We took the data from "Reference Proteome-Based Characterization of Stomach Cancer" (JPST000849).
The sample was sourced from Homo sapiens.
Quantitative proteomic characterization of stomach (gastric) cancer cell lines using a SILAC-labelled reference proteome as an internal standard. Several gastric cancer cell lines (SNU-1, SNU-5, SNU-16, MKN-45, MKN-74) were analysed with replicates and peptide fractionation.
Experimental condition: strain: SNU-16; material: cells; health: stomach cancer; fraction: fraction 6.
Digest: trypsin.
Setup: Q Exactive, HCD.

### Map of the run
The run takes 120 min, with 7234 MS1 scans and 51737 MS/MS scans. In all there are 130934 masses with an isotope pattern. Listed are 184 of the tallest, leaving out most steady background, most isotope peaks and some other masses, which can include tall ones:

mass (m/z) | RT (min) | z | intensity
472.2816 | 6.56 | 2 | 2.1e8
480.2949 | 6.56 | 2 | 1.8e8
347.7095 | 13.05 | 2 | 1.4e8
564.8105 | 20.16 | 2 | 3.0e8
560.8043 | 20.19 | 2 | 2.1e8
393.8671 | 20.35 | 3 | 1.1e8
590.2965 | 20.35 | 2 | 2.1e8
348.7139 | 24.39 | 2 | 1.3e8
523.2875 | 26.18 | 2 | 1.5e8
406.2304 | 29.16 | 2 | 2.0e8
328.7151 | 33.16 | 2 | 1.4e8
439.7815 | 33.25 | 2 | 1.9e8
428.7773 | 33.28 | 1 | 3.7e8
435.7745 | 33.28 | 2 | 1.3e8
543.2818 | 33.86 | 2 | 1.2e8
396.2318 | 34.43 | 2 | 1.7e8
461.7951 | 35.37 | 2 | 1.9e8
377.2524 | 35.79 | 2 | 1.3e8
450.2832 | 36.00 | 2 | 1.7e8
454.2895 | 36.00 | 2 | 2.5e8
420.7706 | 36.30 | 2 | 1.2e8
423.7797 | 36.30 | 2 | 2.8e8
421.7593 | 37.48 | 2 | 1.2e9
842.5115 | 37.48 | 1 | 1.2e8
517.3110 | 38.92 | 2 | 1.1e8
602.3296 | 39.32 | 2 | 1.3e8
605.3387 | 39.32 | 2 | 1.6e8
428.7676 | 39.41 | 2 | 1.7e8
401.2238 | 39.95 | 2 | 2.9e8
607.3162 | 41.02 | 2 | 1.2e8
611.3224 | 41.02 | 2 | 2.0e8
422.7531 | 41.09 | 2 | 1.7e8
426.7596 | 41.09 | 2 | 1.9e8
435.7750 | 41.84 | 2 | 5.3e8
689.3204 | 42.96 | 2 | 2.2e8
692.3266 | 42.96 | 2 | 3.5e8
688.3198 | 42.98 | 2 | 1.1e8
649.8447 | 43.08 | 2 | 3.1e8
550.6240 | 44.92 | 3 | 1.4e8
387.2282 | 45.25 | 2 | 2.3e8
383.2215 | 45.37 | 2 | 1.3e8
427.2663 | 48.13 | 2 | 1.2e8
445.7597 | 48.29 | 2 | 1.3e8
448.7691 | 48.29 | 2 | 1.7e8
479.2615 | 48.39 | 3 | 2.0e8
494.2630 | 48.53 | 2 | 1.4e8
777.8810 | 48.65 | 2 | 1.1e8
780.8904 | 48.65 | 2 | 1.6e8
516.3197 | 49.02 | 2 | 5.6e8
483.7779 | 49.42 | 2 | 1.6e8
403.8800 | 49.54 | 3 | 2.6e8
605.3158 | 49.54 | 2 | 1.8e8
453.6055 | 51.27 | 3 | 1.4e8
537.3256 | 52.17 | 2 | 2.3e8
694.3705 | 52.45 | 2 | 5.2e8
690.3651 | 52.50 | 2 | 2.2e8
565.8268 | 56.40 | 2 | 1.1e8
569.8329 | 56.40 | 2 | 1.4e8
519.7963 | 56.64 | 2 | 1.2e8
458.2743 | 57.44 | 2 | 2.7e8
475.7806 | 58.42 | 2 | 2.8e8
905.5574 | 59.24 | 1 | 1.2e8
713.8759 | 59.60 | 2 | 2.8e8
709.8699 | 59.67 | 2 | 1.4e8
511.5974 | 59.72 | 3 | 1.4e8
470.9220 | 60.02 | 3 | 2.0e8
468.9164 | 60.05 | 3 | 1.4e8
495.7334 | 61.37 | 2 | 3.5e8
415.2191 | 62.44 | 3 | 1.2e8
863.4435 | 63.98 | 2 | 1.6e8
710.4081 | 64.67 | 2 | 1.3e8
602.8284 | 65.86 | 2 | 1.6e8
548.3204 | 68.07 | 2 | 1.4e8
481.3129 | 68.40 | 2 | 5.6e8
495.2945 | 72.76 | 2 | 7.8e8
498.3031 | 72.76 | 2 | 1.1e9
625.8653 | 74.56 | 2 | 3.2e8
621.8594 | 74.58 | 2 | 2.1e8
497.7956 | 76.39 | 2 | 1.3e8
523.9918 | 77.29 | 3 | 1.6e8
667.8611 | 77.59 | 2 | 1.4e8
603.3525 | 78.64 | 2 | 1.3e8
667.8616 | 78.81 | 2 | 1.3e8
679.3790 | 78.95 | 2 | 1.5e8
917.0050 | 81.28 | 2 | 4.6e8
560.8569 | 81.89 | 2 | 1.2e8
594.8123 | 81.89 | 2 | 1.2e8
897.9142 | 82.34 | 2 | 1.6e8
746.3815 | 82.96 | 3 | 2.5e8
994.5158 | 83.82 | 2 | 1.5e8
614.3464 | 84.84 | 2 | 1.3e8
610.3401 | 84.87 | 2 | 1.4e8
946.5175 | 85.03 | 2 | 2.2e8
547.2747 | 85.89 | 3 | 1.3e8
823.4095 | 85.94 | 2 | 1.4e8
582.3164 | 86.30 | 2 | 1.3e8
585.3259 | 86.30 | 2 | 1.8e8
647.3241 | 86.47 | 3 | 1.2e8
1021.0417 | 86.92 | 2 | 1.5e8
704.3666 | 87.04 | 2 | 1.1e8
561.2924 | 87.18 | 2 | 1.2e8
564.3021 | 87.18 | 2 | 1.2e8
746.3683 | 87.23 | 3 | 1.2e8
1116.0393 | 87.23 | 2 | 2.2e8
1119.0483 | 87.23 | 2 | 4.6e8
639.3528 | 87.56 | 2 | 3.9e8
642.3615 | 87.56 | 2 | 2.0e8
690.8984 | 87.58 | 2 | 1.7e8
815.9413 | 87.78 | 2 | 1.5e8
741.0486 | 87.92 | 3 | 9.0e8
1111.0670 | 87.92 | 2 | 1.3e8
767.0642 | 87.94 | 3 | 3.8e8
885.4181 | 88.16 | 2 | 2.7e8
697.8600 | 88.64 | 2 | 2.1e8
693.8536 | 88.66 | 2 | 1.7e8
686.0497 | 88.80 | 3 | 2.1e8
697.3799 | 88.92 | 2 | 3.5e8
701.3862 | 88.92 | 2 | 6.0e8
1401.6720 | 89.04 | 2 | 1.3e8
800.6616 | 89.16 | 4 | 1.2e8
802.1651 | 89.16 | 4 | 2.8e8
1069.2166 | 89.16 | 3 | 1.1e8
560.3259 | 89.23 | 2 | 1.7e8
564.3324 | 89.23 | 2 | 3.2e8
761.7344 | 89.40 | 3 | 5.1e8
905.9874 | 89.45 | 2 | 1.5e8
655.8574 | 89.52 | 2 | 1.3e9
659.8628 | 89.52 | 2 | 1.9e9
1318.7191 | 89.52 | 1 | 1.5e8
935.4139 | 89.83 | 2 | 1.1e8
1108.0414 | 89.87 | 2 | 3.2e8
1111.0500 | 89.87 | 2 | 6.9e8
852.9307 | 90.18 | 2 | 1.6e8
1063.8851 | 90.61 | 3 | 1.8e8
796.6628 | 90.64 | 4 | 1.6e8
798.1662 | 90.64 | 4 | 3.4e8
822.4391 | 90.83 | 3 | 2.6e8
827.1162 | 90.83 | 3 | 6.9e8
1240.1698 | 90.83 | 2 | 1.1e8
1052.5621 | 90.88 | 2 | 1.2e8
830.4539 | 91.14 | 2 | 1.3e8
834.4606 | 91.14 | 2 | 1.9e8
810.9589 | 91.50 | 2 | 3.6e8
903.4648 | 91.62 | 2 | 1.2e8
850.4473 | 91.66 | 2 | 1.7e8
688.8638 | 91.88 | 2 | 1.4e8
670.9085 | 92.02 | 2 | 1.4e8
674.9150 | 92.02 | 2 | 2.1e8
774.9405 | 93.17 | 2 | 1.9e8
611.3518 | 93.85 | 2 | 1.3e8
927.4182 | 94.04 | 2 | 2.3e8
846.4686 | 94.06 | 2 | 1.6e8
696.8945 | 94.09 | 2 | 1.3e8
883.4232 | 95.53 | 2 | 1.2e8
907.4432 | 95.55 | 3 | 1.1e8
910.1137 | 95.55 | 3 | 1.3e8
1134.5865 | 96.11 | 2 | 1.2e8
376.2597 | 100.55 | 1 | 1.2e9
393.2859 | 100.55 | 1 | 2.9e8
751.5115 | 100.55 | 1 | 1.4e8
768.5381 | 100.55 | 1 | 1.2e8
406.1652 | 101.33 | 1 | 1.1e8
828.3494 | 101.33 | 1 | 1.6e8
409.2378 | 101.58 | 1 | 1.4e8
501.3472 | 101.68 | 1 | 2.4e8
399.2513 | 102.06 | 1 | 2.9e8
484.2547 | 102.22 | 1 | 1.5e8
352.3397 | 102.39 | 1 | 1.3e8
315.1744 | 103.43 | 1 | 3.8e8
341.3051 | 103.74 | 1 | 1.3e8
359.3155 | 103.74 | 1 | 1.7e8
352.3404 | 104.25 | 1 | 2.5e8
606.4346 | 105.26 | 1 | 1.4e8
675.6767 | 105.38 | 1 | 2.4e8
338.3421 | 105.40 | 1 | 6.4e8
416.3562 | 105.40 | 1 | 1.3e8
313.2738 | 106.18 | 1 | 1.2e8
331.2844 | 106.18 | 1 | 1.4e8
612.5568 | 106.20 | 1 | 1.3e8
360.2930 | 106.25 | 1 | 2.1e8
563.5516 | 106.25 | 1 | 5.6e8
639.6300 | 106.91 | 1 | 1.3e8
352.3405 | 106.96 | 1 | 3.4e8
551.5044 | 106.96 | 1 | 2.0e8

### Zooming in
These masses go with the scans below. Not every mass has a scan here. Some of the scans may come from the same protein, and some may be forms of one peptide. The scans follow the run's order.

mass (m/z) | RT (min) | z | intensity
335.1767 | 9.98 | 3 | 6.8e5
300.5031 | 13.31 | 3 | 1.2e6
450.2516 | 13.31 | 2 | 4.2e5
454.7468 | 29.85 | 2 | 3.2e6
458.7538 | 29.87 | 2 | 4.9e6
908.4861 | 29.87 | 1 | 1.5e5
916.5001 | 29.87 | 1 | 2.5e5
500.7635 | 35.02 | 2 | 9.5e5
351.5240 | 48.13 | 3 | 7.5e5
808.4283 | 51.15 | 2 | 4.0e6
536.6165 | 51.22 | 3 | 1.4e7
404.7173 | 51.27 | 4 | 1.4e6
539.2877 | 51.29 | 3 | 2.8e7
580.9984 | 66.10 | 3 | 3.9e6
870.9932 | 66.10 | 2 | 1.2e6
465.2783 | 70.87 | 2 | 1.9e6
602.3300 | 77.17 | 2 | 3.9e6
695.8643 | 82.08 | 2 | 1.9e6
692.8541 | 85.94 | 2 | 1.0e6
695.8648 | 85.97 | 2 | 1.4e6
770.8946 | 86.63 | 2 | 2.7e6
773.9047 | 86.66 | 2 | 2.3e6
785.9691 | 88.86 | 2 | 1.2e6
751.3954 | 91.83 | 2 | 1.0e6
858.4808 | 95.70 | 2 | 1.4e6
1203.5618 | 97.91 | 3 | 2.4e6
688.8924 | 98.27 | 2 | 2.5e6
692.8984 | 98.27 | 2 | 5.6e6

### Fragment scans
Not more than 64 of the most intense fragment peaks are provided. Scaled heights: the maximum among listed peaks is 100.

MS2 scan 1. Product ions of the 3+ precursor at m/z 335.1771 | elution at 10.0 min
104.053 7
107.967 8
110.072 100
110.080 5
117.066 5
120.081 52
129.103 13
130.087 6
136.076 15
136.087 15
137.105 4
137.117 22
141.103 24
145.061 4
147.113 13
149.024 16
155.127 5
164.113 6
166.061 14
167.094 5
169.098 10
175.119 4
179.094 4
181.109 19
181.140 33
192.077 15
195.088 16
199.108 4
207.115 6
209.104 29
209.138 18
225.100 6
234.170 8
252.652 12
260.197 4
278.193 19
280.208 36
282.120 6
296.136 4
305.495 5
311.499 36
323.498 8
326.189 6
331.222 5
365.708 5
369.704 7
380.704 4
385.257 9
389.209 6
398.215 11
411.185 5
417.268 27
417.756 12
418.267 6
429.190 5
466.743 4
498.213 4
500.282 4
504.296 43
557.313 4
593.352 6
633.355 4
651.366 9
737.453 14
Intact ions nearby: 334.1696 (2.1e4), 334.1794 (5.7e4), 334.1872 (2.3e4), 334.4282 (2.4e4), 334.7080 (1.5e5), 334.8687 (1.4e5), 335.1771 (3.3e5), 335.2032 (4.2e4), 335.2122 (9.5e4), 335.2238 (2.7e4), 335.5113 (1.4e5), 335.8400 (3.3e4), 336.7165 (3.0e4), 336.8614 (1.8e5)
Interpreted peaks: imm(H) 110.072 | int GS-CO 117.066 | imm(F) 120.081 | int GS 145.061 | y1-NH3 164.113 | int HG-CO 167.094 | a2 181.109 | y1 181.140 | int HG 195.088 | b2 209.104 | y3++ 209.138 | int SH 225.100 | y4++ 252.652 | y2 280.208 | int HGS 282.120 | y8+++ 311.499 | y5++ 326.189 | y6++ 369.704 | y7-H2O++ 389.209 | y7++ 398.215 | y3 417.268 | int HGSF 429.190 | y8++ 466.743 | y4 504.296 | y5-H2O 633.355 | y5 651.366
Assignment: AHGSFSHVR[+6.0201] (confident, 99%)

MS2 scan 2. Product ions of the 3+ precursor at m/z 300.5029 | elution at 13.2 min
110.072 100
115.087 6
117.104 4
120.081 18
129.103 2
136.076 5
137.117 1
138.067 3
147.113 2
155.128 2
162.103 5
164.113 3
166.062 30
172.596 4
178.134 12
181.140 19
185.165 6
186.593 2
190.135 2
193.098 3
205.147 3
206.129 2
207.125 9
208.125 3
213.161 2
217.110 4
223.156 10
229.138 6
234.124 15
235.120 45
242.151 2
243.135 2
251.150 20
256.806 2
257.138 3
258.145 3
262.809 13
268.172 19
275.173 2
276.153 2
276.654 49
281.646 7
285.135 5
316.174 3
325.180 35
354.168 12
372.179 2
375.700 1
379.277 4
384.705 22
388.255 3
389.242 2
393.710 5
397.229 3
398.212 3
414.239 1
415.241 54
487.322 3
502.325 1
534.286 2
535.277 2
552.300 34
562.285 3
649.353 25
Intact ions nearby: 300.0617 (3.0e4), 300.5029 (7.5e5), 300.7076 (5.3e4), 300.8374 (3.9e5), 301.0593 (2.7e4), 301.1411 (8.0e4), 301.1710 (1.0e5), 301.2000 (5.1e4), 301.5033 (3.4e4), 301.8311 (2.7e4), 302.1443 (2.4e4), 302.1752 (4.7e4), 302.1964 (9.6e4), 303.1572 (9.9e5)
Interpreted peaks: imm(H) 110.072 | imm(F) 120.081 | y1-NH3 164.113 | y1 181.140 | int HP-CO 207.125 | y3++ 208.125 | a2 223.156 | int HP 235.120 | b4++ 243.135 | b2 251.150 | int HF-CO 257.138 | y6+++ 262.809 | y2 268.172 | y4++ 276.654 | int HF 285.135 | y5-H2O++ 316.174 | y5++ 325.180 | int HPH 372.179 | y6-H2O++ 384.705 | y6++ 393.710 | y3-H2O 397.229 | y3-NH3 398.212 | y3 415.241 | y4-H2O 534.286 | y4-NH3 535.277 | y4 552.300 | y5 649.353
Assignment: LHPHFSR[+6.0201] (confident, 99%)

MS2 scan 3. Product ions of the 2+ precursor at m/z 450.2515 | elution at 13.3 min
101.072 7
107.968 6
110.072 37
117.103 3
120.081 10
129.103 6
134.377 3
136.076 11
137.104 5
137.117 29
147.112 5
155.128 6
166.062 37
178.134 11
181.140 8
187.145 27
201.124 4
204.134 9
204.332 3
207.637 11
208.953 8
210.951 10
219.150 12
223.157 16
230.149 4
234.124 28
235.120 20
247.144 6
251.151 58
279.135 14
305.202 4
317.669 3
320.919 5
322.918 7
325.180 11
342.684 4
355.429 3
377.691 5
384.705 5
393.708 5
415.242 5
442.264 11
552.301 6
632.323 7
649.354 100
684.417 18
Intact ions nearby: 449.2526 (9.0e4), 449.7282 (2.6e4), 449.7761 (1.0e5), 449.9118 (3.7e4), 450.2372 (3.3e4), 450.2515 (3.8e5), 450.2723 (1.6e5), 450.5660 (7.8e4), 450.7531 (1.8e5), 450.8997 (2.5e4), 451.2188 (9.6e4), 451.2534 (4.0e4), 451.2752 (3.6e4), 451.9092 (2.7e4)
Same neutral mass as scan 2, at another charge and at about the same time. Recurring here: scan 2's b2, y1, y3, y4, y5, y5++ and y6++.
Interpreted peaks: imm(H) 110.072 | imm(F) 120.081 | y1 181.140 | a2 223.157 | int HP 235.120 | b2 251.151 | y5++ 325.180 | y6-H2O++ 384.705 | y6++ 393.708 | y3 415.242 | y4 552.301 | y5 649.354
Assignment: LHPHFSR[+6.0201] (confident, 99%)

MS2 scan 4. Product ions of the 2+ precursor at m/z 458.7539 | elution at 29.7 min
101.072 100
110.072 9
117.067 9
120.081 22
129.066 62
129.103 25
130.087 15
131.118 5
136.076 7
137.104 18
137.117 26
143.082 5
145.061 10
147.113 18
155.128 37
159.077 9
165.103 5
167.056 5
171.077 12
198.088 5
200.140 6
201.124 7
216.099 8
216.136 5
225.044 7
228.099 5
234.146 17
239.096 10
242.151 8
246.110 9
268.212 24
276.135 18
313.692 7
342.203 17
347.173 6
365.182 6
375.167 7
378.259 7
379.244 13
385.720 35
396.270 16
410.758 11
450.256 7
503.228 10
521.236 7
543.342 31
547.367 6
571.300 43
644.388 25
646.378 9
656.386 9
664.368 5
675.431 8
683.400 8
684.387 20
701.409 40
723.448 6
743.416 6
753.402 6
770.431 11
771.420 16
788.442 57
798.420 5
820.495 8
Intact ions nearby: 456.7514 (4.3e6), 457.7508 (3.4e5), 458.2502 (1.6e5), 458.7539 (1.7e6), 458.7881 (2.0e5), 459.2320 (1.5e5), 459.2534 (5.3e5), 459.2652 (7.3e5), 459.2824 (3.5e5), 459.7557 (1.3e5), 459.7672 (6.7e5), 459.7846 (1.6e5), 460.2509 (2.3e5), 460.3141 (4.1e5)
Interpreted peaks: a2 101.072 | int SG-CO 117.067 | imm(F) 120.081 | b2 129.066 | y1-H2O 137.117 | int SG 145.061 | y1 155.128 | int AS 159.077 | b3-H2O 198.088 | b3 216.099 | int SGT-H2O 228.099 | int QL 242.151 | int SGT 246.110 | y2 268.212 | int FQ 276.135 | y5-H2O++ 313.692 | y6-H2O++ 342.203 | y3-H2O 378.259 | y3-NH3 379.244 | y7-H2O++ 385.720 | y3 396.270 | b6-H2O 503.228 | b6 521.236 | y4 543.342 | y5 644.388 | y6-H2O 683.400 | y6-NH3 684.387 | y6 701.409 | y7-H2O 770.431 | y7-NH3 771.420 | y7 788.442
Assignment: GASGTFQLK[+8.0142] (confident, 99%)

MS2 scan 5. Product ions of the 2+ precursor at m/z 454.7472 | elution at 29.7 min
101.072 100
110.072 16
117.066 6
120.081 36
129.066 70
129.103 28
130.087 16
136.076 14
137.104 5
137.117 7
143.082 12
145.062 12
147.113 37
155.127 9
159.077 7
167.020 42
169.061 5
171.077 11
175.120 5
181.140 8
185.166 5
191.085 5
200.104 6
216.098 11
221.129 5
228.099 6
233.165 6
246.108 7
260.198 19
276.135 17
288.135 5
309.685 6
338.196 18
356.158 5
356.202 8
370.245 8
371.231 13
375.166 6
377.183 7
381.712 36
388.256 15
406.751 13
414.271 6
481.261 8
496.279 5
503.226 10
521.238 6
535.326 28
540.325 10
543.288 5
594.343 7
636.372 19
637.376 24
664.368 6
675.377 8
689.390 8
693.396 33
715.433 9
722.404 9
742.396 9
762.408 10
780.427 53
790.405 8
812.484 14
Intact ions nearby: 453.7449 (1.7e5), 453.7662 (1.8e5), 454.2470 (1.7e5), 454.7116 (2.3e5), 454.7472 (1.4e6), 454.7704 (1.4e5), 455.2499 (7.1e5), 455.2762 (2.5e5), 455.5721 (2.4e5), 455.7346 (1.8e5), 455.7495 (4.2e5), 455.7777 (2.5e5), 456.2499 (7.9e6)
Against scan 4, this peptide measures about 8.01 Da lighter. Recurring here: that scan's b2, b3 and b6. Shifted by that mass: that scan's y1 to 147.113, y2 to 260.198, y3 to 388.256, y4 to 535.326, y5 to 636.372.
Interpreted peaks: a2 101.072 | int SG-CO 117.066 | imm(F) 120.081 | b2 129.066 | y1-H2O 129.103 | y1-NH3 130.087 | int SG 145.062 | y1 147.113 | int AS 159.077 | b3 216.098 | int SGT-H2O 228.099 | int SGT 246.108 | y2 260.198 | int FQ 276.135 | y5-H2O++ 309.685 | y6-H2O++ 338.196 | b5-H2O 356.158 | y3-H2O 370.245 | y3-NH3 371.231 | int TFQ 377.183 | y7-H2O++ 381.712 | y3 388.256 | b6-H2O 503.226 | b6 521.238 | y4 535.326 | y5 636.372 | y6 693.396 | y7 780.427
Assignment: GASGTFQLK (confident, 99%)

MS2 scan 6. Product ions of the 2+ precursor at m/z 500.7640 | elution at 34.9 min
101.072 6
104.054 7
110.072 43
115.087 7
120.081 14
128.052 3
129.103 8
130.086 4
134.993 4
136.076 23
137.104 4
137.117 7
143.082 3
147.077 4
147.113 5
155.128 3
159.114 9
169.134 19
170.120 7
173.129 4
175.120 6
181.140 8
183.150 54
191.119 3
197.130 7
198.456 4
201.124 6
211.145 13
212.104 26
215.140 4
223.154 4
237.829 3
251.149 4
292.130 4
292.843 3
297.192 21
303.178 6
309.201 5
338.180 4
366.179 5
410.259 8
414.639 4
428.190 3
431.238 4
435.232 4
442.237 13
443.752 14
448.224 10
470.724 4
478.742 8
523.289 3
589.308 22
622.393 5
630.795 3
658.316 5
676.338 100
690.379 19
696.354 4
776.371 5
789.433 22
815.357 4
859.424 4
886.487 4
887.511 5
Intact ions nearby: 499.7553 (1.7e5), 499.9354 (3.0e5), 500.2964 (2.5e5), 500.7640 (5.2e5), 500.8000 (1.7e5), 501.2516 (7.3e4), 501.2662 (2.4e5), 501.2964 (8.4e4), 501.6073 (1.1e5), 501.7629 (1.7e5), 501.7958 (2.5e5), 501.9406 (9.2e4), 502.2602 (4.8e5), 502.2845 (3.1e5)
Interpreted peaks: imm(F) 120.081 | y1 181.140 | b3 212.104 | y3-NH3 338.180 | y8-NH3++ 435.232 | y4 442.237 | y5 589.308 | y6 676.338
Assignment: GGPISFSSSR[+6.0201] (confident, 99%)

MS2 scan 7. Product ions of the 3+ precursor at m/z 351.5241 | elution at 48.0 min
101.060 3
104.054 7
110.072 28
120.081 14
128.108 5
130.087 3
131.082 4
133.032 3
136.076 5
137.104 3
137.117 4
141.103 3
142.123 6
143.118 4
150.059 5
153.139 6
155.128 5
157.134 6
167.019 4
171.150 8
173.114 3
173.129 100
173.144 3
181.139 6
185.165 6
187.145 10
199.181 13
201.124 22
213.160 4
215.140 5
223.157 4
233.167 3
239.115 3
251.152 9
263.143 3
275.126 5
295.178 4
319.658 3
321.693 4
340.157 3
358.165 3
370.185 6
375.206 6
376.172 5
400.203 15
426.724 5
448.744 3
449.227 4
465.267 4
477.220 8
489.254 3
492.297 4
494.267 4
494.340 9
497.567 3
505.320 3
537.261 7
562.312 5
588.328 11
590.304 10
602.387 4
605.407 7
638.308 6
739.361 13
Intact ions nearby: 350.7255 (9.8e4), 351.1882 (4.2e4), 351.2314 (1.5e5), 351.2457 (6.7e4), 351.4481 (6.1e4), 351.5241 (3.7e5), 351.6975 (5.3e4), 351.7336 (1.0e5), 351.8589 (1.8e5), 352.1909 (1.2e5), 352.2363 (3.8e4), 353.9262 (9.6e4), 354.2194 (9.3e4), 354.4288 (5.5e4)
Interpreted peaks: imm(M) 104.054 | imm(H) 110.072 | y1 150.059 | a2 173.129 | int IT-CO 187.145 | b2 201.124 | int IT 215.140 | int HL-CO 223.157 | int TH 239.115 | int HL 251.152 | y2 263.143 | int HH 275.126 | y5++ 319.658 | int THH-H2O 358.165 | y6++ 370.185 | int THH 376.172 | y3 400.203 | y7++ 426.724 | int TTHH 477.220 | int THHL 489.254 | y4 537.261 | y5 638.308 | y6 739.361
Assignment: SLITTHHLM (confident, 99%)

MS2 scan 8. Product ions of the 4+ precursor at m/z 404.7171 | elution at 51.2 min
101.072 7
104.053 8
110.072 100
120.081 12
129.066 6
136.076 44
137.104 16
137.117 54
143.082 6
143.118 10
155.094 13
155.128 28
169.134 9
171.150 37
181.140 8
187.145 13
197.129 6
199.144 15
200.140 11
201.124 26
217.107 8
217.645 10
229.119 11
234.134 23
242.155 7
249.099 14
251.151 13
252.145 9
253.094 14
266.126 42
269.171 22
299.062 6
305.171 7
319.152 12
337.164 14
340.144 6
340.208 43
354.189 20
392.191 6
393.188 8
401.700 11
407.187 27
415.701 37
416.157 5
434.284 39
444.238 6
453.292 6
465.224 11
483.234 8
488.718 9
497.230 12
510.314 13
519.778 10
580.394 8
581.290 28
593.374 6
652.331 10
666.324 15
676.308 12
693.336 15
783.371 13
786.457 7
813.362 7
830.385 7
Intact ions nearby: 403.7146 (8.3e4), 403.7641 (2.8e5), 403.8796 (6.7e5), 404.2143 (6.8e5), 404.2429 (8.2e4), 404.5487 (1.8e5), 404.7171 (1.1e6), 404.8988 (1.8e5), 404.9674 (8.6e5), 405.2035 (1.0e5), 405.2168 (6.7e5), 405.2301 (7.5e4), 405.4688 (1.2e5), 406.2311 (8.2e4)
Interpreted peaks: imm(Q) 101.072 | imm(H) 110.072 | imm(Y) 136.076 | y1-H2O 137.117 | y1 155.128 | int ID-CO 201.124 | int ID 229.119 | b2-NH3 249.099 | y2-NH3 252.145 | int DH 253.094 | b2 266.126 | y2 269.171 | b3-H2O 319.152 | b3 337.164 | y3 340.208 | b7-NH3++ 407.187 | b7++ 415.701 | int DHY 416.157 | y4 453.292 | b4 465.224 | b8-NH3++ 488.718 | b8++ 497.230 | y5 510.314 | y9++ 519.778 | b6-NH3 676.308 | b6 693.336 | y7 786.457 | b7-NH3 813.362 | b7 830.385
Assignment: HQAQIDHYLGLANK[+8.0142] (confident, 99%)

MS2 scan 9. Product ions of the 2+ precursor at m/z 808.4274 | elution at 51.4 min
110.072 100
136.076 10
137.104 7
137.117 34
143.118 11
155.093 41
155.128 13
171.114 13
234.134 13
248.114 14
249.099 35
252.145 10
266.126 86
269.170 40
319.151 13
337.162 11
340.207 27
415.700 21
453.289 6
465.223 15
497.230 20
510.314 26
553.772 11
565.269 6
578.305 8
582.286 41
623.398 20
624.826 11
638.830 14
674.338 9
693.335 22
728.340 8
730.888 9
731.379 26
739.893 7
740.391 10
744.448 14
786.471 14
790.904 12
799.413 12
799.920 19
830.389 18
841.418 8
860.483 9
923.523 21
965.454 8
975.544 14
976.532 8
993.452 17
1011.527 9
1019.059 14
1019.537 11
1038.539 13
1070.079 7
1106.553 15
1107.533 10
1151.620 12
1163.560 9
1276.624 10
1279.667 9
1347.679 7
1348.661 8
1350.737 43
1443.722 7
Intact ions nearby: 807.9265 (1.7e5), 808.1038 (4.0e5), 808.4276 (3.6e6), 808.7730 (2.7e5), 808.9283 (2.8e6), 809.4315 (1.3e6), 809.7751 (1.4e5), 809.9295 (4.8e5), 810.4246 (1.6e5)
The same neutral mass as scan 8, in a different charge state and at about the same time. Shared peaks include scan 8's b7++, b8++, y1, y2, y3, y4, y5 and y7.
Interpreted peaks: imm(H) 110.072 | imm(Y) 136.076 | y1-H2O 137.117 | int LG-CO 143.118 | y1 155.128 | int LG 171.114 | b2-H2O 248.114 | b2-NH3 249.099 | y2-NH3 252.145 | b2 266.126 | y2 269.170 | b3-H2O 319.151 | b3 337.162 | y3 340.207 | b7++ 415.700 | y4 453.289 | b4 465.223 | b8++ 497.230 | y5 510.314 | b9++ 553.772 | b5 578.305 | b10++ 582.286 | y6 623.398 | b11++ 638.830 | b12++ 674.338 | b6 693.335 | y13-H2O++ 730.888 | b13++ 731.379 | y13++ 739.893 | y13++ iso1 740.391 | y7 786.471 | p-H2O++ 799.413 | p-NH3++ 799.920 | b7 830.389 | y8 923.523 | a8 965.454 | b8 993.452 | y9 1038.539 | b9 1106.553 | y10 1151.620 | b10 1163.560 | b11 1276.624 | b12 1347.679 | y12 1350.737 | b13-H2O 1443.722
Assignment: HQAQIDHYLGLANK[+8.0142] (confident, 99%)

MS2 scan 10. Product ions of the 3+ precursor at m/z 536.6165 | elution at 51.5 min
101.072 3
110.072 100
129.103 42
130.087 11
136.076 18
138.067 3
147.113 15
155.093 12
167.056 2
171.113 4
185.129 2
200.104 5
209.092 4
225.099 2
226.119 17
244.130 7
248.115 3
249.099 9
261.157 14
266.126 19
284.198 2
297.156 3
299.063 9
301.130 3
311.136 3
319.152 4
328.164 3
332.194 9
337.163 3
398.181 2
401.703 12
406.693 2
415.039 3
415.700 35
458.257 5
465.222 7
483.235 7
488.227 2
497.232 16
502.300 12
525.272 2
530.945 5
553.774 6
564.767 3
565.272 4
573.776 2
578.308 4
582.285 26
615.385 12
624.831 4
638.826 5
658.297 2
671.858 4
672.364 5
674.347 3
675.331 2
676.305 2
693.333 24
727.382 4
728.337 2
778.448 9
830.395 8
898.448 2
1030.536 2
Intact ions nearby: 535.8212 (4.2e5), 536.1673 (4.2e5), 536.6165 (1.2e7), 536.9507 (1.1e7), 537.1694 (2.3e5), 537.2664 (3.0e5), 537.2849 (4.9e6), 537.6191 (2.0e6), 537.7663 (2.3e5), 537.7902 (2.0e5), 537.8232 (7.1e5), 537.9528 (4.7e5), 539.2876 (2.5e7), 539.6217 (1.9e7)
Against scan 8, the neutral mass is about 8.01 Da lighter. The peaks in common include scan 8's b2, b3, b4, b6, b7, b7++ and b8++. Shifted by that mass: scan 8's y1 to 147.113, y2 to 261.157, y3 to 332.194, y5 to 502.300, y7 to 778.448.
Interpreted peaks: imm(Q) 101.072 | imm(H) 110.072 | y1-H2O 129.103 | y1-NH3 130.087 | imm(Y) 136.076 | y1 147.113 | int LG 171.113 | int LA 185.129 | int QA 200.104 | y2-NH3 244.130 | b2-H2O 248.115 | b2-NH3 249.099 | y2 261.157 | b2 266.126 | int LGL 284.198 | int HY 301.130 | b3-H2O 319.152 | int QAQ 328.164 | y3 332.194 | b3 337.163 | b7-H2O++ 406.693 | b7++ 415.700 | y8++ 458.257 | b4 465.222 | b8-H2O++ 488.227 | b8++ 497.232 | y5 502.300 | p-NH3+++ 530.945 | b9++ 553.774 | b10-NH3++ 573.776 | b5 578.308 | b10++ 582.285 | y6 615.385 | b11++ 638.826 | y12++ 671.858 | y12++ iso1 672.364 | b12++ 674.347 | b6-NH3 676.305 | b6 693.333 | y13-NH3++ 727.382 | y7 778.448 | b7 830.395 | y9 1030.536
Assignment: HQAQIDHYLGLANK (confident, 99%)

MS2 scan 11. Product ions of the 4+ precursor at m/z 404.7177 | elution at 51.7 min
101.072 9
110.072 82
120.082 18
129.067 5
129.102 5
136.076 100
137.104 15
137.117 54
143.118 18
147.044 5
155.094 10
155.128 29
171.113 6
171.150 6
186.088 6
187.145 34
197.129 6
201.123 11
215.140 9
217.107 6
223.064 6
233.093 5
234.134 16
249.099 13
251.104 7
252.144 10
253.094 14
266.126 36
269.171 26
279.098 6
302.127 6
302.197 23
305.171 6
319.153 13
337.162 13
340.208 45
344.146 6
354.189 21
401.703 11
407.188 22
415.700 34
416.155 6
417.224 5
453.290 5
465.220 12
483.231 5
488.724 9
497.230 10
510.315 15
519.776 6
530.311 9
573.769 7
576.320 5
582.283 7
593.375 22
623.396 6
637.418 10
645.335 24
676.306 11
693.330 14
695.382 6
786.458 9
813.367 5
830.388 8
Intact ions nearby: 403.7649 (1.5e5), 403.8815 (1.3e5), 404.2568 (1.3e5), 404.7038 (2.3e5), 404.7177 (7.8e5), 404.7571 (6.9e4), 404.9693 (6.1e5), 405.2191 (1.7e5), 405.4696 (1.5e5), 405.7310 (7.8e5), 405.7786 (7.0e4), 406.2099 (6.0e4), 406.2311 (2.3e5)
The same neutral mass as scan 9, at another charge and at about the same time. Recurring here: scan 9's b10++, y1, y2, y3, y4, y5, y6 and y7.
Interpreted peaks: imm(Q) 101.072 | imm(H) 110.072 | imm(Y) 136.076 | y1-H2O 137.117 | int LG-CO 143.118 | y1 155.128 | int LG 171.113 | int AN 186.088 | b2-NH3 249.099 | y2-NH3 252.144 | int DH 253.094 | b2 266.126 | y2 269.171 | b3-H2O 319.153 | b3 337.162 | y3 340.208 | b7-NH3++ 407.188 | b7++ 415.700 | int DHY 416.155 | y4 453.290 | b4 465.220 | b8++ 497.230 | y5 510.315 | y9++ 519.776 | b10-NH3++ 573.769 | y10++ 576.320 | b10++ 582.283 | y6 623.396 | b6-NH3 676.306 | b6 693.330 | y7 786.458 | b7-NH3 813.367 | b7 830.388
Assignment: HQAQIDHYLGLANK[+8.0142] (confident, 99%)

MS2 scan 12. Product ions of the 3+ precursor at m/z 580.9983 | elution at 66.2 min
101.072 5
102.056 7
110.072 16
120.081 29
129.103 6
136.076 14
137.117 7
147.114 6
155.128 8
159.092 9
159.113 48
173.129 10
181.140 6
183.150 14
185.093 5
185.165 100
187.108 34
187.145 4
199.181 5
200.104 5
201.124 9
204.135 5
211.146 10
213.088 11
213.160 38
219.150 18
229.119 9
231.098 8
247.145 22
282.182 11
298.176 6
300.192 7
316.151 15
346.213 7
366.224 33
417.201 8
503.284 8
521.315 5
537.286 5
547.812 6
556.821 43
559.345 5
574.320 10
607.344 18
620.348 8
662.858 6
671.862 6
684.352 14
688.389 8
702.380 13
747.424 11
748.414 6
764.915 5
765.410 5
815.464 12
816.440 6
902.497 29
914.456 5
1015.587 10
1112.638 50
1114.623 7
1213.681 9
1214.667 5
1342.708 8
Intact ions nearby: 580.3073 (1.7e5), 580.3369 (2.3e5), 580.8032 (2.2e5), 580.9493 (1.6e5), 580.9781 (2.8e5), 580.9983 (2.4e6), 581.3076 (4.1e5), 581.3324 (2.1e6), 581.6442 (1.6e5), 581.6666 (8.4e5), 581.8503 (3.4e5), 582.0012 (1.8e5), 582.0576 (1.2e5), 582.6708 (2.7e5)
Interpreted peaks: imm(Q) 101.072 | imm(E) 102.056 | imm(H) 110.072 | y1-H2O 137.117 | y1 155.128 | int SV-CO 159.113 | int LS-CO 173.129 | int PL-CO 183.150 | a2 185.165 | int SV 187.108 | int QA 200.104 | int LS 201.124 | int PL 211.146 | int ET-H2O 213.088 | b2 213.160 | int VE 229.119 | int ET 231.098 | b3-H2O 282.182 | int PLS 298.176 | b3 300.192 | int SVE 316.151 | y3 366.224 | int SVET 417.201 | y4 503.284 | y10-H2O++ 547.812 | y10++ 556.821 | y5 574.320 | y11++ 607.344 | y12-H2O++ 662.858 | y12++ 671.862 | b13++ 688.389 | y6 702.380 | y14++ 764.915 | y14++ iso1 765.410 | y7 815.464 | y8 902.497 | y9 1015.587 | y10 1112.638 | y11 1213.681
Assignment: VLSVETPLSIQAHPNK[+8.0142] (confident, 99%)

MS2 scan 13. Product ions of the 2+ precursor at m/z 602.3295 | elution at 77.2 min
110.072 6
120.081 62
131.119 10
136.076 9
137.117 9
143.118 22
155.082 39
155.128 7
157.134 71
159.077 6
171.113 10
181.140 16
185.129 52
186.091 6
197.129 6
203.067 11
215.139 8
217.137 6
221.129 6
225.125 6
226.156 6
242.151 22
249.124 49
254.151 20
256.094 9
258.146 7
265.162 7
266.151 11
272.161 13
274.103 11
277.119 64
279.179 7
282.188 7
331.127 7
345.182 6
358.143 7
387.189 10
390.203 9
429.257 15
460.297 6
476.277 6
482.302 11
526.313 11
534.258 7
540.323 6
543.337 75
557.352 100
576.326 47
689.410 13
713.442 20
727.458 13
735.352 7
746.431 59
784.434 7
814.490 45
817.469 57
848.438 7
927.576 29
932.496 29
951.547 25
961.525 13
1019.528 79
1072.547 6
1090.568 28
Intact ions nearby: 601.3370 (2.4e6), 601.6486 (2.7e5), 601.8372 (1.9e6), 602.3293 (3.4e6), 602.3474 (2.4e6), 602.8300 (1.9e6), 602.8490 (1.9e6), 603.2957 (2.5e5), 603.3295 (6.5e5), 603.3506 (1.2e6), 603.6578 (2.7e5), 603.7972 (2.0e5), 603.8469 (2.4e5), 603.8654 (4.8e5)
Interpreted peaks: imm(F) 120.081 | int GI-CO 143.118 | a2 157.134 | int AS 159.077 | int GI 171.113 | y1 181.140 | b2 185.129 | int SD 203.067 | int FT-CO 221.129 | int AGI 242.151 | int FT 249.124 | b3-H2O 254.151 | int ASD-H2O 256.094 | y2-NH3 265.162 | b3 272.161 | int ASD 274.103 | y2 282.188 | int SDAG 331.127 | b4 387.189 | y3 429.257 | y4 576.326 | y5 689.410 | y6 746.431 | y7 817.469 | y8 932.496 | y9 1019.528 | y10-H2O 1072.547 | y10 1090.568
Assignment: LASDAGIFFTR[+6.0201] (confident, 99%)

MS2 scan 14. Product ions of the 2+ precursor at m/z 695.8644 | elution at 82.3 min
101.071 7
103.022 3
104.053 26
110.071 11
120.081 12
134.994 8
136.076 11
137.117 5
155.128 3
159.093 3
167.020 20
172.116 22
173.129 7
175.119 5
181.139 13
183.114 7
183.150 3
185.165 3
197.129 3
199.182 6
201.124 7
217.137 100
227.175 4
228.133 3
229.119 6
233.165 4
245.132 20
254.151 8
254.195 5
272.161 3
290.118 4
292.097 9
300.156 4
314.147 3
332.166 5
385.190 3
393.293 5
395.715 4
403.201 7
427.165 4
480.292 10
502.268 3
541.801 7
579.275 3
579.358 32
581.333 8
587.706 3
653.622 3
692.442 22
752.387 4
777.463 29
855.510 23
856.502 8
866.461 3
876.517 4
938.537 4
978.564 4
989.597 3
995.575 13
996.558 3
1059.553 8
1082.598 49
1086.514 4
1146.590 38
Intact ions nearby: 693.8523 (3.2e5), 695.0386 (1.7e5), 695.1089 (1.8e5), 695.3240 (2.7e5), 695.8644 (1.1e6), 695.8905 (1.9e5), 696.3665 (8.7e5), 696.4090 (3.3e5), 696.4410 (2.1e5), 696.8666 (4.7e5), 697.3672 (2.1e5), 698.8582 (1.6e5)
Interpreted peaks: imm(M) 104.053 | imm(Y) 136.076 | int IS-CO 173.129 | y1 181.139 | int IS-H2O 183.114 | int IS 201.124 | a2 217.137 | b2 245.132 | int SGM[+15.9949] 292.097 | int LGE 300.156 | b3 332.166 | y3 393.293 | y5 579.358 | y6 692.442 | y7 855.510 | y8-CH4SO 938.537 | y9 1059.553 | y10-CH4SO 1082.598 | y10 1146.590
Assignment: MISGM[+15.9949]YLGEIVR[+6.0201] (confident, 99%)

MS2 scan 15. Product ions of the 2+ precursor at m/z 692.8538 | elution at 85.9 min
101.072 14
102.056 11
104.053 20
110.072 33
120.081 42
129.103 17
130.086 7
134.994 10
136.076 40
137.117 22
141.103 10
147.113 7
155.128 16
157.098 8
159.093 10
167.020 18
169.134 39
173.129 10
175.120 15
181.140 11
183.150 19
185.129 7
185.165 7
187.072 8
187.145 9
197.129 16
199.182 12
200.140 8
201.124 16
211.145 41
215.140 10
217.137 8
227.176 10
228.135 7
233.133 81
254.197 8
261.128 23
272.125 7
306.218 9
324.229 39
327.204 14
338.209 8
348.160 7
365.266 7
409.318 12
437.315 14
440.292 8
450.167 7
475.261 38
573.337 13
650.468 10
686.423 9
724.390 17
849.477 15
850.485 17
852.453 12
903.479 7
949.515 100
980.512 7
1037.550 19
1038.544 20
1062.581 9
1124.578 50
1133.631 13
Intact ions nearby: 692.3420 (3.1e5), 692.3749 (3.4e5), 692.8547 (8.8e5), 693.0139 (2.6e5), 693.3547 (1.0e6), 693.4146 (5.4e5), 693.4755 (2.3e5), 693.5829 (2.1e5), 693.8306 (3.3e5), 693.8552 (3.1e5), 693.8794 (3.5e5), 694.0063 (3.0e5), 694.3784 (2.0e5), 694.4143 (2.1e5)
Against scan 14, this peptide measures about 6.02 Da lighter. Moved by the same mass: scan 14's y1 to 175.120, y5 to 573.337, y6 to 686.423, y7 to 849.477.
Interpreted peaks: imm(E) 102.056 | imm(M) 104.053 | imm(Y) 136.076 | y1 175.120 | b2-CH4SO 197.129 | a2 233.133 | b2 261.128 | b3 348.160 | y5 573.337 | y6 686.423 | y7 849.477 | y9 1037.550 | y10 1124.578
Assignment: M[+15.9949]ISGMYLGEIVR (confident, 99%)

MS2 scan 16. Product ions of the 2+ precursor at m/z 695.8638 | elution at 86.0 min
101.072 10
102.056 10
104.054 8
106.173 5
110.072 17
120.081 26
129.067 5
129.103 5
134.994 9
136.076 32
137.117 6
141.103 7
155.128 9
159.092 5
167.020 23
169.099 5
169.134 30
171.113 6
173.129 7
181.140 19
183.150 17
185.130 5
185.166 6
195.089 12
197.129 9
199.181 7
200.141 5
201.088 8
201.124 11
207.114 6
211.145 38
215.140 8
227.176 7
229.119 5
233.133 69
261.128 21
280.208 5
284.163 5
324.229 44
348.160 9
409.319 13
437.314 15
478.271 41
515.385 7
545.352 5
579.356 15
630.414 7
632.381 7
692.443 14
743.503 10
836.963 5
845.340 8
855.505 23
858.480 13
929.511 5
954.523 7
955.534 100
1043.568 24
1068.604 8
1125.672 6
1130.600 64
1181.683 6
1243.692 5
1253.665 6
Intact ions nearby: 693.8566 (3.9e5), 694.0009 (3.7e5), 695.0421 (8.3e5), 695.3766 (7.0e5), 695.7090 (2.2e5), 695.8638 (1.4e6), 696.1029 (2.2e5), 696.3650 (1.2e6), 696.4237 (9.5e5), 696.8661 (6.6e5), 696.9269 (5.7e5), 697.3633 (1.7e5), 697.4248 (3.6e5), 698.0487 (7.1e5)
Same precursor as scan 14, but 4 min later. A modification may sit on another residue here, which would move the fragments between the two sites. Recurring here: that scan's y1, y5, y6 and y7.
Interpreted peaks: imm(E) 102.056 | imm(M) 104.054 | imm(Y) 136.076 | y1 181.140 | b2-CH4SO 197.129 | a2 233.133 | b2 261.128 | y2 280.208 | b3-CH4SO 284.163 | b3 348.160 | y5 579.356 | y6 692.443 | y7 855.505 | y9 1043.568 | y10 1130.600 | y11 1243.692
Assignment: M[+15.9949]ISGMYLGEIVR[+6.0201] (confident, 99%)

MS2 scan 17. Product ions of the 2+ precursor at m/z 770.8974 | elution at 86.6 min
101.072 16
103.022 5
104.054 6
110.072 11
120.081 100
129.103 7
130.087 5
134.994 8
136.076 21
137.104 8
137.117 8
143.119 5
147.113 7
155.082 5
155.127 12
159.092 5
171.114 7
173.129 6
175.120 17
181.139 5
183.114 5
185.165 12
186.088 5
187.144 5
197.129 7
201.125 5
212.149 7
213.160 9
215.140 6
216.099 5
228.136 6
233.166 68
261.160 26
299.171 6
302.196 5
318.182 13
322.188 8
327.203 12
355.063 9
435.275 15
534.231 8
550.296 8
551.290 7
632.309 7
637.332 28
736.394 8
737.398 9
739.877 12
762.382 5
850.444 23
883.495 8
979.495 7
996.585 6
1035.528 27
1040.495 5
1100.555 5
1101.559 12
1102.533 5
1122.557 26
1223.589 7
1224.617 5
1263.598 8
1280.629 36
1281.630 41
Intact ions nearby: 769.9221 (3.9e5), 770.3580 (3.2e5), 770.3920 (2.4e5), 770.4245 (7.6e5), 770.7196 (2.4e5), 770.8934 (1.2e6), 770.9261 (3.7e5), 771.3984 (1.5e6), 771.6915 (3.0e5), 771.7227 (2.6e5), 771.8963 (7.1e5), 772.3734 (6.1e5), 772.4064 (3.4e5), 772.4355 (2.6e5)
Interpreted peaks: imm(Q) 101.072 | imm(F) 120.081 | int LG-CO 143.119 | int LG 171.114 | y1 175.120 | int GQ 186.088 | a2 233.166 | b2 261.160 | b3 318.182 | y2 322.188 | y3 435.275 | y4 550.296 | y12-NH3++ 632.309 | y5 637.332 | y6 736.394 | p-NH3++ 762.382 | y7 850.444 | y9 1035.528 | y10 1122.557 | y12-NH3 1263.598 | y12 1280.629 | y12 iso1 1281.630
Assignment: FLGTSGQNVSDIFR (confident, 99%)

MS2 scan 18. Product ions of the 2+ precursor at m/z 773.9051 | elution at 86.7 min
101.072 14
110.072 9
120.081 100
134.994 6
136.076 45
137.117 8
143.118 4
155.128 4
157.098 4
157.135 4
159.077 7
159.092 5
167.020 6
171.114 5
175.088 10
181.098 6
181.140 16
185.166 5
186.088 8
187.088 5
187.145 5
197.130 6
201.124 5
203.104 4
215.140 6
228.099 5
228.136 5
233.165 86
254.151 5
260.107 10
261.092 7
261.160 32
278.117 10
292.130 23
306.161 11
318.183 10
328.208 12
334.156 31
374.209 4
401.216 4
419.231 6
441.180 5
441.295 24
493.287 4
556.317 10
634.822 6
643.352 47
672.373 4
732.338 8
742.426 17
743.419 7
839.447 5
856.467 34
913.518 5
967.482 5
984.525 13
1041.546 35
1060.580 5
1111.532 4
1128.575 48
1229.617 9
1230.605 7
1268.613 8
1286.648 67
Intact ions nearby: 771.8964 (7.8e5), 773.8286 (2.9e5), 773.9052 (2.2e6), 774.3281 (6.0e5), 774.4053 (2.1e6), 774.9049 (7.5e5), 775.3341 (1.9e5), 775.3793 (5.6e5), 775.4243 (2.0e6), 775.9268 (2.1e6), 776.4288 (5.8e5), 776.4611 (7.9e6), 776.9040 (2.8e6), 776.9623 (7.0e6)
Relative to scan 17, this peptide measures about 6.02 Da heavier. Shared peaks include that scan's b2 and b3. Moved by the same mass: scan 17's y1 to 181.140, y2 to 328.208, y3 to 441.295, y4 to 556.317, y5 to 643.352.
Interpreted peaks: imm(Q) 101.072 | imm(F) 120.081 | int LG-CO 143.118 | int GT 159.077 | int LG 171.114 | y1 181.140 | int GQ 186.088 | a2 233.165 | b2 261.160 | b3 318.183 | y2 328.208 | b4-H2O 401.216 | b4 419.231 | y3 441.295 | y4 556.317 | y12-H2O++ 634.822 | y5 643.352 | y6 742.426 | y7-NH3 839.447 | y7 856.467 | y8 984.525 | y9 1041.546 | y10 1128.575 | y11 1229.617 | y12 1286.648
Assignment: FLGTSGQNVSDIFR[+6.0201] (confident, 99%)

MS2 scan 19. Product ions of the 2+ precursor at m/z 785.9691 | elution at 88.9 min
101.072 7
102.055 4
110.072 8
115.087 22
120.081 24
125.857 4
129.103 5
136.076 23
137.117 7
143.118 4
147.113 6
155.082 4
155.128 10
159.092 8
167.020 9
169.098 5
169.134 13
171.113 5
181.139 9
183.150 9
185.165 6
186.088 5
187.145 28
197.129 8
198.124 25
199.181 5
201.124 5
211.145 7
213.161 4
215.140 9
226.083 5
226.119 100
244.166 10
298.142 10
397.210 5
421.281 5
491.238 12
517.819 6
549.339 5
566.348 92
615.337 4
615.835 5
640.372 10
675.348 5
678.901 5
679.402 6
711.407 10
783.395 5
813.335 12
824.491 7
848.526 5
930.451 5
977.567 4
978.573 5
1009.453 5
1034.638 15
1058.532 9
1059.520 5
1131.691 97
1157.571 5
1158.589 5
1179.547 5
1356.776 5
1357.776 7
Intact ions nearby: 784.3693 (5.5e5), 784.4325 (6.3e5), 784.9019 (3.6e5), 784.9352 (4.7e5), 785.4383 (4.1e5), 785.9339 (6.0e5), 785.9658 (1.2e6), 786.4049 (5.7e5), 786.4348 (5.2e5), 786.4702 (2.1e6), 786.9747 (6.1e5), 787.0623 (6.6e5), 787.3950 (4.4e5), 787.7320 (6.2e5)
Interpreted peaks: imm(Q) 101.072 | imm(E) 102.055 | y1-H2O 137.117 | y1 155.128 | a2 187.145 | b2-H2O 197.129 | b2 215.140 | int PPIL 421.281 | y9++ 517.819 | int PPILQ 549.339 | y10++ 566.348 | y12++ 678.901 | y12++ iso1 679.402 | y6 711.407 | y7 824.491 | y9 1034.638 | y10 1131.691 | y12 1356.776 | y12 iso1 1357.776
Assignment: TIPQPPILQLSVEK[+8.0142] (tentative, 60%)

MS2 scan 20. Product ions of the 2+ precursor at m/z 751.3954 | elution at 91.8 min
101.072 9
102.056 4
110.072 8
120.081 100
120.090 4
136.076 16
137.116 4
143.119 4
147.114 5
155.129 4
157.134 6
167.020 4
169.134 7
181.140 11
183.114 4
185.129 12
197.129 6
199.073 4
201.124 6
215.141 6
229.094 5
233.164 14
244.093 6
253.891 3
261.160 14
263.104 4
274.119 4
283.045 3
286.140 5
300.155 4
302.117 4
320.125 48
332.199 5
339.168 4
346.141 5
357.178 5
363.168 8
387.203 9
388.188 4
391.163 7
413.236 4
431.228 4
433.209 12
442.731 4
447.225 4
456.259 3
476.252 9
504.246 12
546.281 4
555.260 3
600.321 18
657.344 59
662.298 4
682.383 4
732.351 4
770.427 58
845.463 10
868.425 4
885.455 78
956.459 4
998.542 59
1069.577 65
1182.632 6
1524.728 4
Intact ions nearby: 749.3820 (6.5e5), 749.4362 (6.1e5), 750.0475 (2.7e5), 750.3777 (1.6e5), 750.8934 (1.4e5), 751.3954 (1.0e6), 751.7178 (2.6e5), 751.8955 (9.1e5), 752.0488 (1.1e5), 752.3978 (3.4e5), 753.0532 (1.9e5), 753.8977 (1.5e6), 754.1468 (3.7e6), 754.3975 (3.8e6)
Interpreted peaks: imm(F) 120.081 | int LA-CO 157.134 | y1 181.140 | int LA 185.129 | int FL-CO 233.164 | int FL 261.160 | int DF 263.104 | int DLG 286.140 | int ALD 300.155 | b3-H2O 302.117 | b3 320.125 | int FLA 332.199 | int TNF 363.168 | b4 433.209 | int DFLA 447.225 | a5 476.252 | b5 504.246 | y5 600.321 | y6 657.344 | y7 770.427 | y8-NH3 868.425 | y8 885.455 | y9 998.542 | y10 1069.577
Assignment: GDFLALDLGGTNFR[+6.0201] (confident, 99%)

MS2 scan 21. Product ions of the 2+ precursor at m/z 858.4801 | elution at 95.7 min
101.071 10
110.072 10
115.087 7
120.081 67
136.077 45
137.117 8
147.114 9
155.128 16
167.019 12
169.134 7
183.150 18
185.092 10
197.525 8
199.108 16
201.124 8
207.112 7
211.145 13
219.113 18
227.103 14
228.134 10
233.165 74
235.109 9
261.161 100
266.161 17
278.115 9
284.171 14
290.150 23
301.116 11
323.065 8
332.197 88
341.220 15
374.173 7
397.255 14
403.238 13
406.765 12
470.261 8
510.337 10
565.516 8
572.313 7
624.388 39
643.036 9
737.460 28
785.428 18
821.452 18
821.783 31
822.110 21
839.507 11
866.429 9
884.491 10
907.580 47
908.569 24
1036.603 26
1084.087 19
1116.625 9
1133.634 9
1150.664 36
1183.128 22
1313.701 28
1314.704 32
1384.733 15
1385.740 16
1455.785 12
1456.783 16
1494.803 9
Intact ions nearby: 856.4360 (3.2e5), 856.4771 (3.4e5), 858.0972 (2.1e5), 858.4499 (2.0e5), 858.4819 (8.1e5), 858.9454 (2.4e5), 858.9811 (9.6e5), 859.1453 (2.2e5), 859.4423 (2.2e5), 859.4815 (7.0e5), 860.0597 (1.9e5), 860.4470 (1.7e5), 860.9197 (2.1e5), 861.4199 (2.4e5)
Interpreted peaks: imm(F) 120.081 | imm(Y) 136.077 | y1-H2O 137.117 | y1 155.128 | int AY-CO 207.112 | int FA 219.113 | int IN 228.134 | a2 233.165 | int AY 235.109 | b2 261.161 | y2-H2O 266.161 | int YN 278.115 | y2 284.171 | int FAA 290.150 | int NEG 301.116 | b3 332.197 | int IIN 341.220 | y3 397.255 | b4 403.238 | int NLLE 470.261 | y4 510.337 | y5 624.388 | y6 737.460 | y8 907.580 | y9 1036.603 | y10-NH3 1133.634 | y10 1150.664 | y11 1313.701 | y11 iso1 1314.704 | y12 1384.733 | y12 iso1 1385.740 | y13 1455.785 | y13 iso1 1456.783
Assignment: LFAAYNEGIINLLEK[+8.0142] (confident, 99%)

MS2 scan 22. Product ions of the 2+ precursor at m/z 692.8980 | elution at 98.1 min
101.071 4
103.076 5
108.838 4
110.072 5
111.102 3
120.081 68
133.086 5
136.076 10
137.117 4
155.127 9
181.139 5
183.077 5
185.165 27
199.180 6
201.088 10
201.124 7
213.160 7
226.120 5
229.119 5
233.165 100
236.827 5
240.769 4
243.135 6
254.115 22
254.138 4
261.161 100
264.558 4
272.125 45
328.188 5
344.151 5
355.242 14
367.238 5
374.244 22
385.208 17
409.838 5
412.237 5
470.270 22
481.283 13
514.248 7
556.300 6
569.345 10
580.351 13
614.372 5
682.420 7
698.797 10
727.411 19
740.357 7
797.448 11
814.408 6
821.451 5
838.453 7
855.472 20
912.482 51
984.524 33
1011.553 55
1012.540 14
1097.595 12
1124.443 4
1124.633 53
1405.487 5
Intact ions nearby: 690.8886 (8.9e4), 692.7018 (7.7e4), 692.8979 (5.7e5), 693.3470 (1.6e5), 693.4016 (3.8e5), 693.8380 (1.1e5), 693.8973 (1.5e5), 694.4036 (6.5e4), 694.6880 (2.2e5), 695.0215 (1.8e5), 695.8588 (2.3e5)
Interpreted peaks: imm(F) 120.081 | y1-H2O 137.117 | y1 155.127 | int LV-CO 185.165 | int SL 201.124 | int LV 213.160 | int DL 229.119 | a2 233.165 | b2 261.161 | int LVD 328.188 | y3 355.242 | b3 374.244 | y4 470.270 | y5 569.345 | y6 682.420 | y7 797.448 | y8 912.482 | y9 1011.553 | b9-H2O 1012.540 | y10 1124.633
Assignment: LFLVDDLVDSLK[+8.0142] (confident, 99%)

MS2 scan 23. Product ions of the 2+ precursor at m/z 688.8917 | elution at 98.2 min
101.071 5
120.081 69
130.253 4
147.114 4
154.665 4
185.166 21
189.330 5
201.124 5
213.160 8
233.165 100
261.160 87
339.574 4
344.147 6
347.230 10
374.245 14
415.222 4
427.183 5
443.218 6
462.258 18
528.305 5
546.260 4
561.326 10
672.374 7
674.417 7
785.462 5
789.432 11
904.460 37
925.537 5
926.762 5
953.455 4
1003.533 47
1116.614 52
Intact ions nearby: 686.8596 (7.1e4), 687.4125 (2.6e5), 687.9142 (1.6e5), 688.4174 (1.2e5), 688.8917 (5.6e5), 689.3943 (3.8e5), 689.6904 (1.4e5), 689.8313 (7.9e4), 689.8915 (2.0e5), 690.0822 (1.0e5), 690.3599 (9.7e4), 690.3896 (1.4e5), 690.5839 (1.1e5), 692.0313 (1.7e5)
Against scan 22, this peptide measures about 8.01 Da lighter. The peaks in common include that scan's b2 and b3. Moved by the same mass: scan 22's y1 to 147.114, y3 to 347.230, y4 to 462.258, y5 to 561.326, y6 to 674.417.
Interpreted peaks: imm(F) 120.081 | y1 147.114 | int LV-CO 185.166 | int SL 201.124 | int LV 213.160 | a2 233.165 | b2 261.160 | int DDL 344.147 | y3 347.230 | b3 374.245 | int LVDS 415.222 | int LVDD 443.218 | y4 462.258 | y5 561.326 | y6 674.417 | y7 789.432 | y8 904.460 | y9 1003.533 | y10 1116.614
Assignment: LFLVDDLVDSLK (confident, 99%)

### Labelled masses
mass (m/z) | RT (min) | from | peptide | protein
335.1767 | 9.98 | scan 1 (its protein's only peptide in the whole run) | AHGSFSHVR[+6.0201] | EHBP1L1 (rests on one peptide)
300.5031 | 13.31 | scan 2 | LHPHFSR[+6.0201] | HK1 (or a close relative)
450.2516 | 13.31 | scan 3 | LHPHFSR[+6.0201] | HK1 (or a close relative)
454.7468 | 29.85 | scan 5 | GASGTFQLK | HP1BP3
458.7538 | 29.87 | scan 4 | GASGTFQLK[+8.0142] | HP1BP3
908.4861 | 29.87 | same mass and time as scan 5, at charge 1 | GASGTFQLK | HP1BP3
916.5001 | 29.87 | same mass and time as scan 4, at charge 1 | GASGTFQLK[+8.0142] | HP1BP3
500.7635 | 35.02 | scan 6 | GGPISFSSSR[+6.0201] | MYH10
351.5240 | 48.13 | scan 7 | SLITTHHLM | PICALM
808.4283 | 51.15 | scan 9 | HQAQIDHYLGLANK[+8.0142] | RTN4
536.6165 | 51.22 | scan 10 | HQAQIDHYLGLANK | RTN4
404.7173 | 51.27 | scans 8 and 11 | HQAQIDHYLGLANK[+8.0142] | RTN4
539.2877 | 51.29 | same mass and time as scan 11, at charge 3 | HQAQIDHYLGLANK[+8.0142] | RTN4
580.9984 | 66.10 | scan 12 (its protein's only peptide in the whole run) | VLSVETPLSIQAHPNK[+8.0142] | MPI (rests on one peptide)
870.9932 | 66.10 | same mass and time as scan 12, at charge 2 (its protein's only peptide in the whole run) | VLSVETPLSIQAHPNK[+8.0142] | MPI (rests on one peptide)
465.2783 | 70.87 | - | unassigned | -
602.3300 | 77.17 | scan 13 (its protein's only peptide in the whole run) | LASDAGIFFTR[+6.0201] | SH3GLB2 (rests on one peptide)
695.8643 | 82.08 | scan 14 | MISGM[+15.9949]YLGEIVR[+6.0201] | HK1 (or a close relative)
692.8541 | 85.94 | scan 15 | M[+15.9949]ISGMYLGEIVR | HK1 (or a close relative)
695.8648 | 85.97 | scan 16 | M[+15.9949]ISGMYLGEIVR[+6.0201] | HK1 (or a close relative)
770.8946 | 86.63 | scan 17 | FLGTSGQNVSDIFR | POLD2
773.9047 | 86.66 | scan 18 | FLGTSGQNVSDIFR[+6.0201] | POLD2
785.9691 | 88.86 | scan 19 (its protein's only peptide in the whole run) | TIPQPPILQLSVEK[+8.0142] (uncertain) | SEC24A, if the peptide is right (rests on one peptide)
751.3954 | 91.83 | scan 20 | GDFLALDLGGTNFR[+6.0201] | HK1 (or a close relative)
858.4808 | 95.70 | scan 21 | LFAAYNEGIINLLEK[+8.0142] | PICALM
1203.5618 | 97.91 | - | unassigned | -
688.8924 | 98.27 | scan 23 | LFLVDDLVDSLK | RTN4
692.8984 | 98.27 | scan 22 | LFLVDDLVDSLK[+8.0142] | RTN4

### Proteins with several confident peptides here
- Scans 2, 3, 14, 15, 16 and 20: 3 peptides of Hexokinase-1 (HK1, P19367). These scans cover residues 526-539, 744-755 and 867-873 of its 917 residues. Each could also come from a close relative.
- Scans 7 and 21: 2 peptides of Phosphatidylinositol-binding clathrin assembly protein (PICALM, Q13492). These scans cover residues 78-86 and 207-221 of its 652 residues.
- Scans 8, 9, 10, 11, 22 and 23: 2 peptides of Reticulon-4 (RTN4, Q9NQC3). These scans cover residues 1109-1120 and 1158-1171 of its 1192 residues.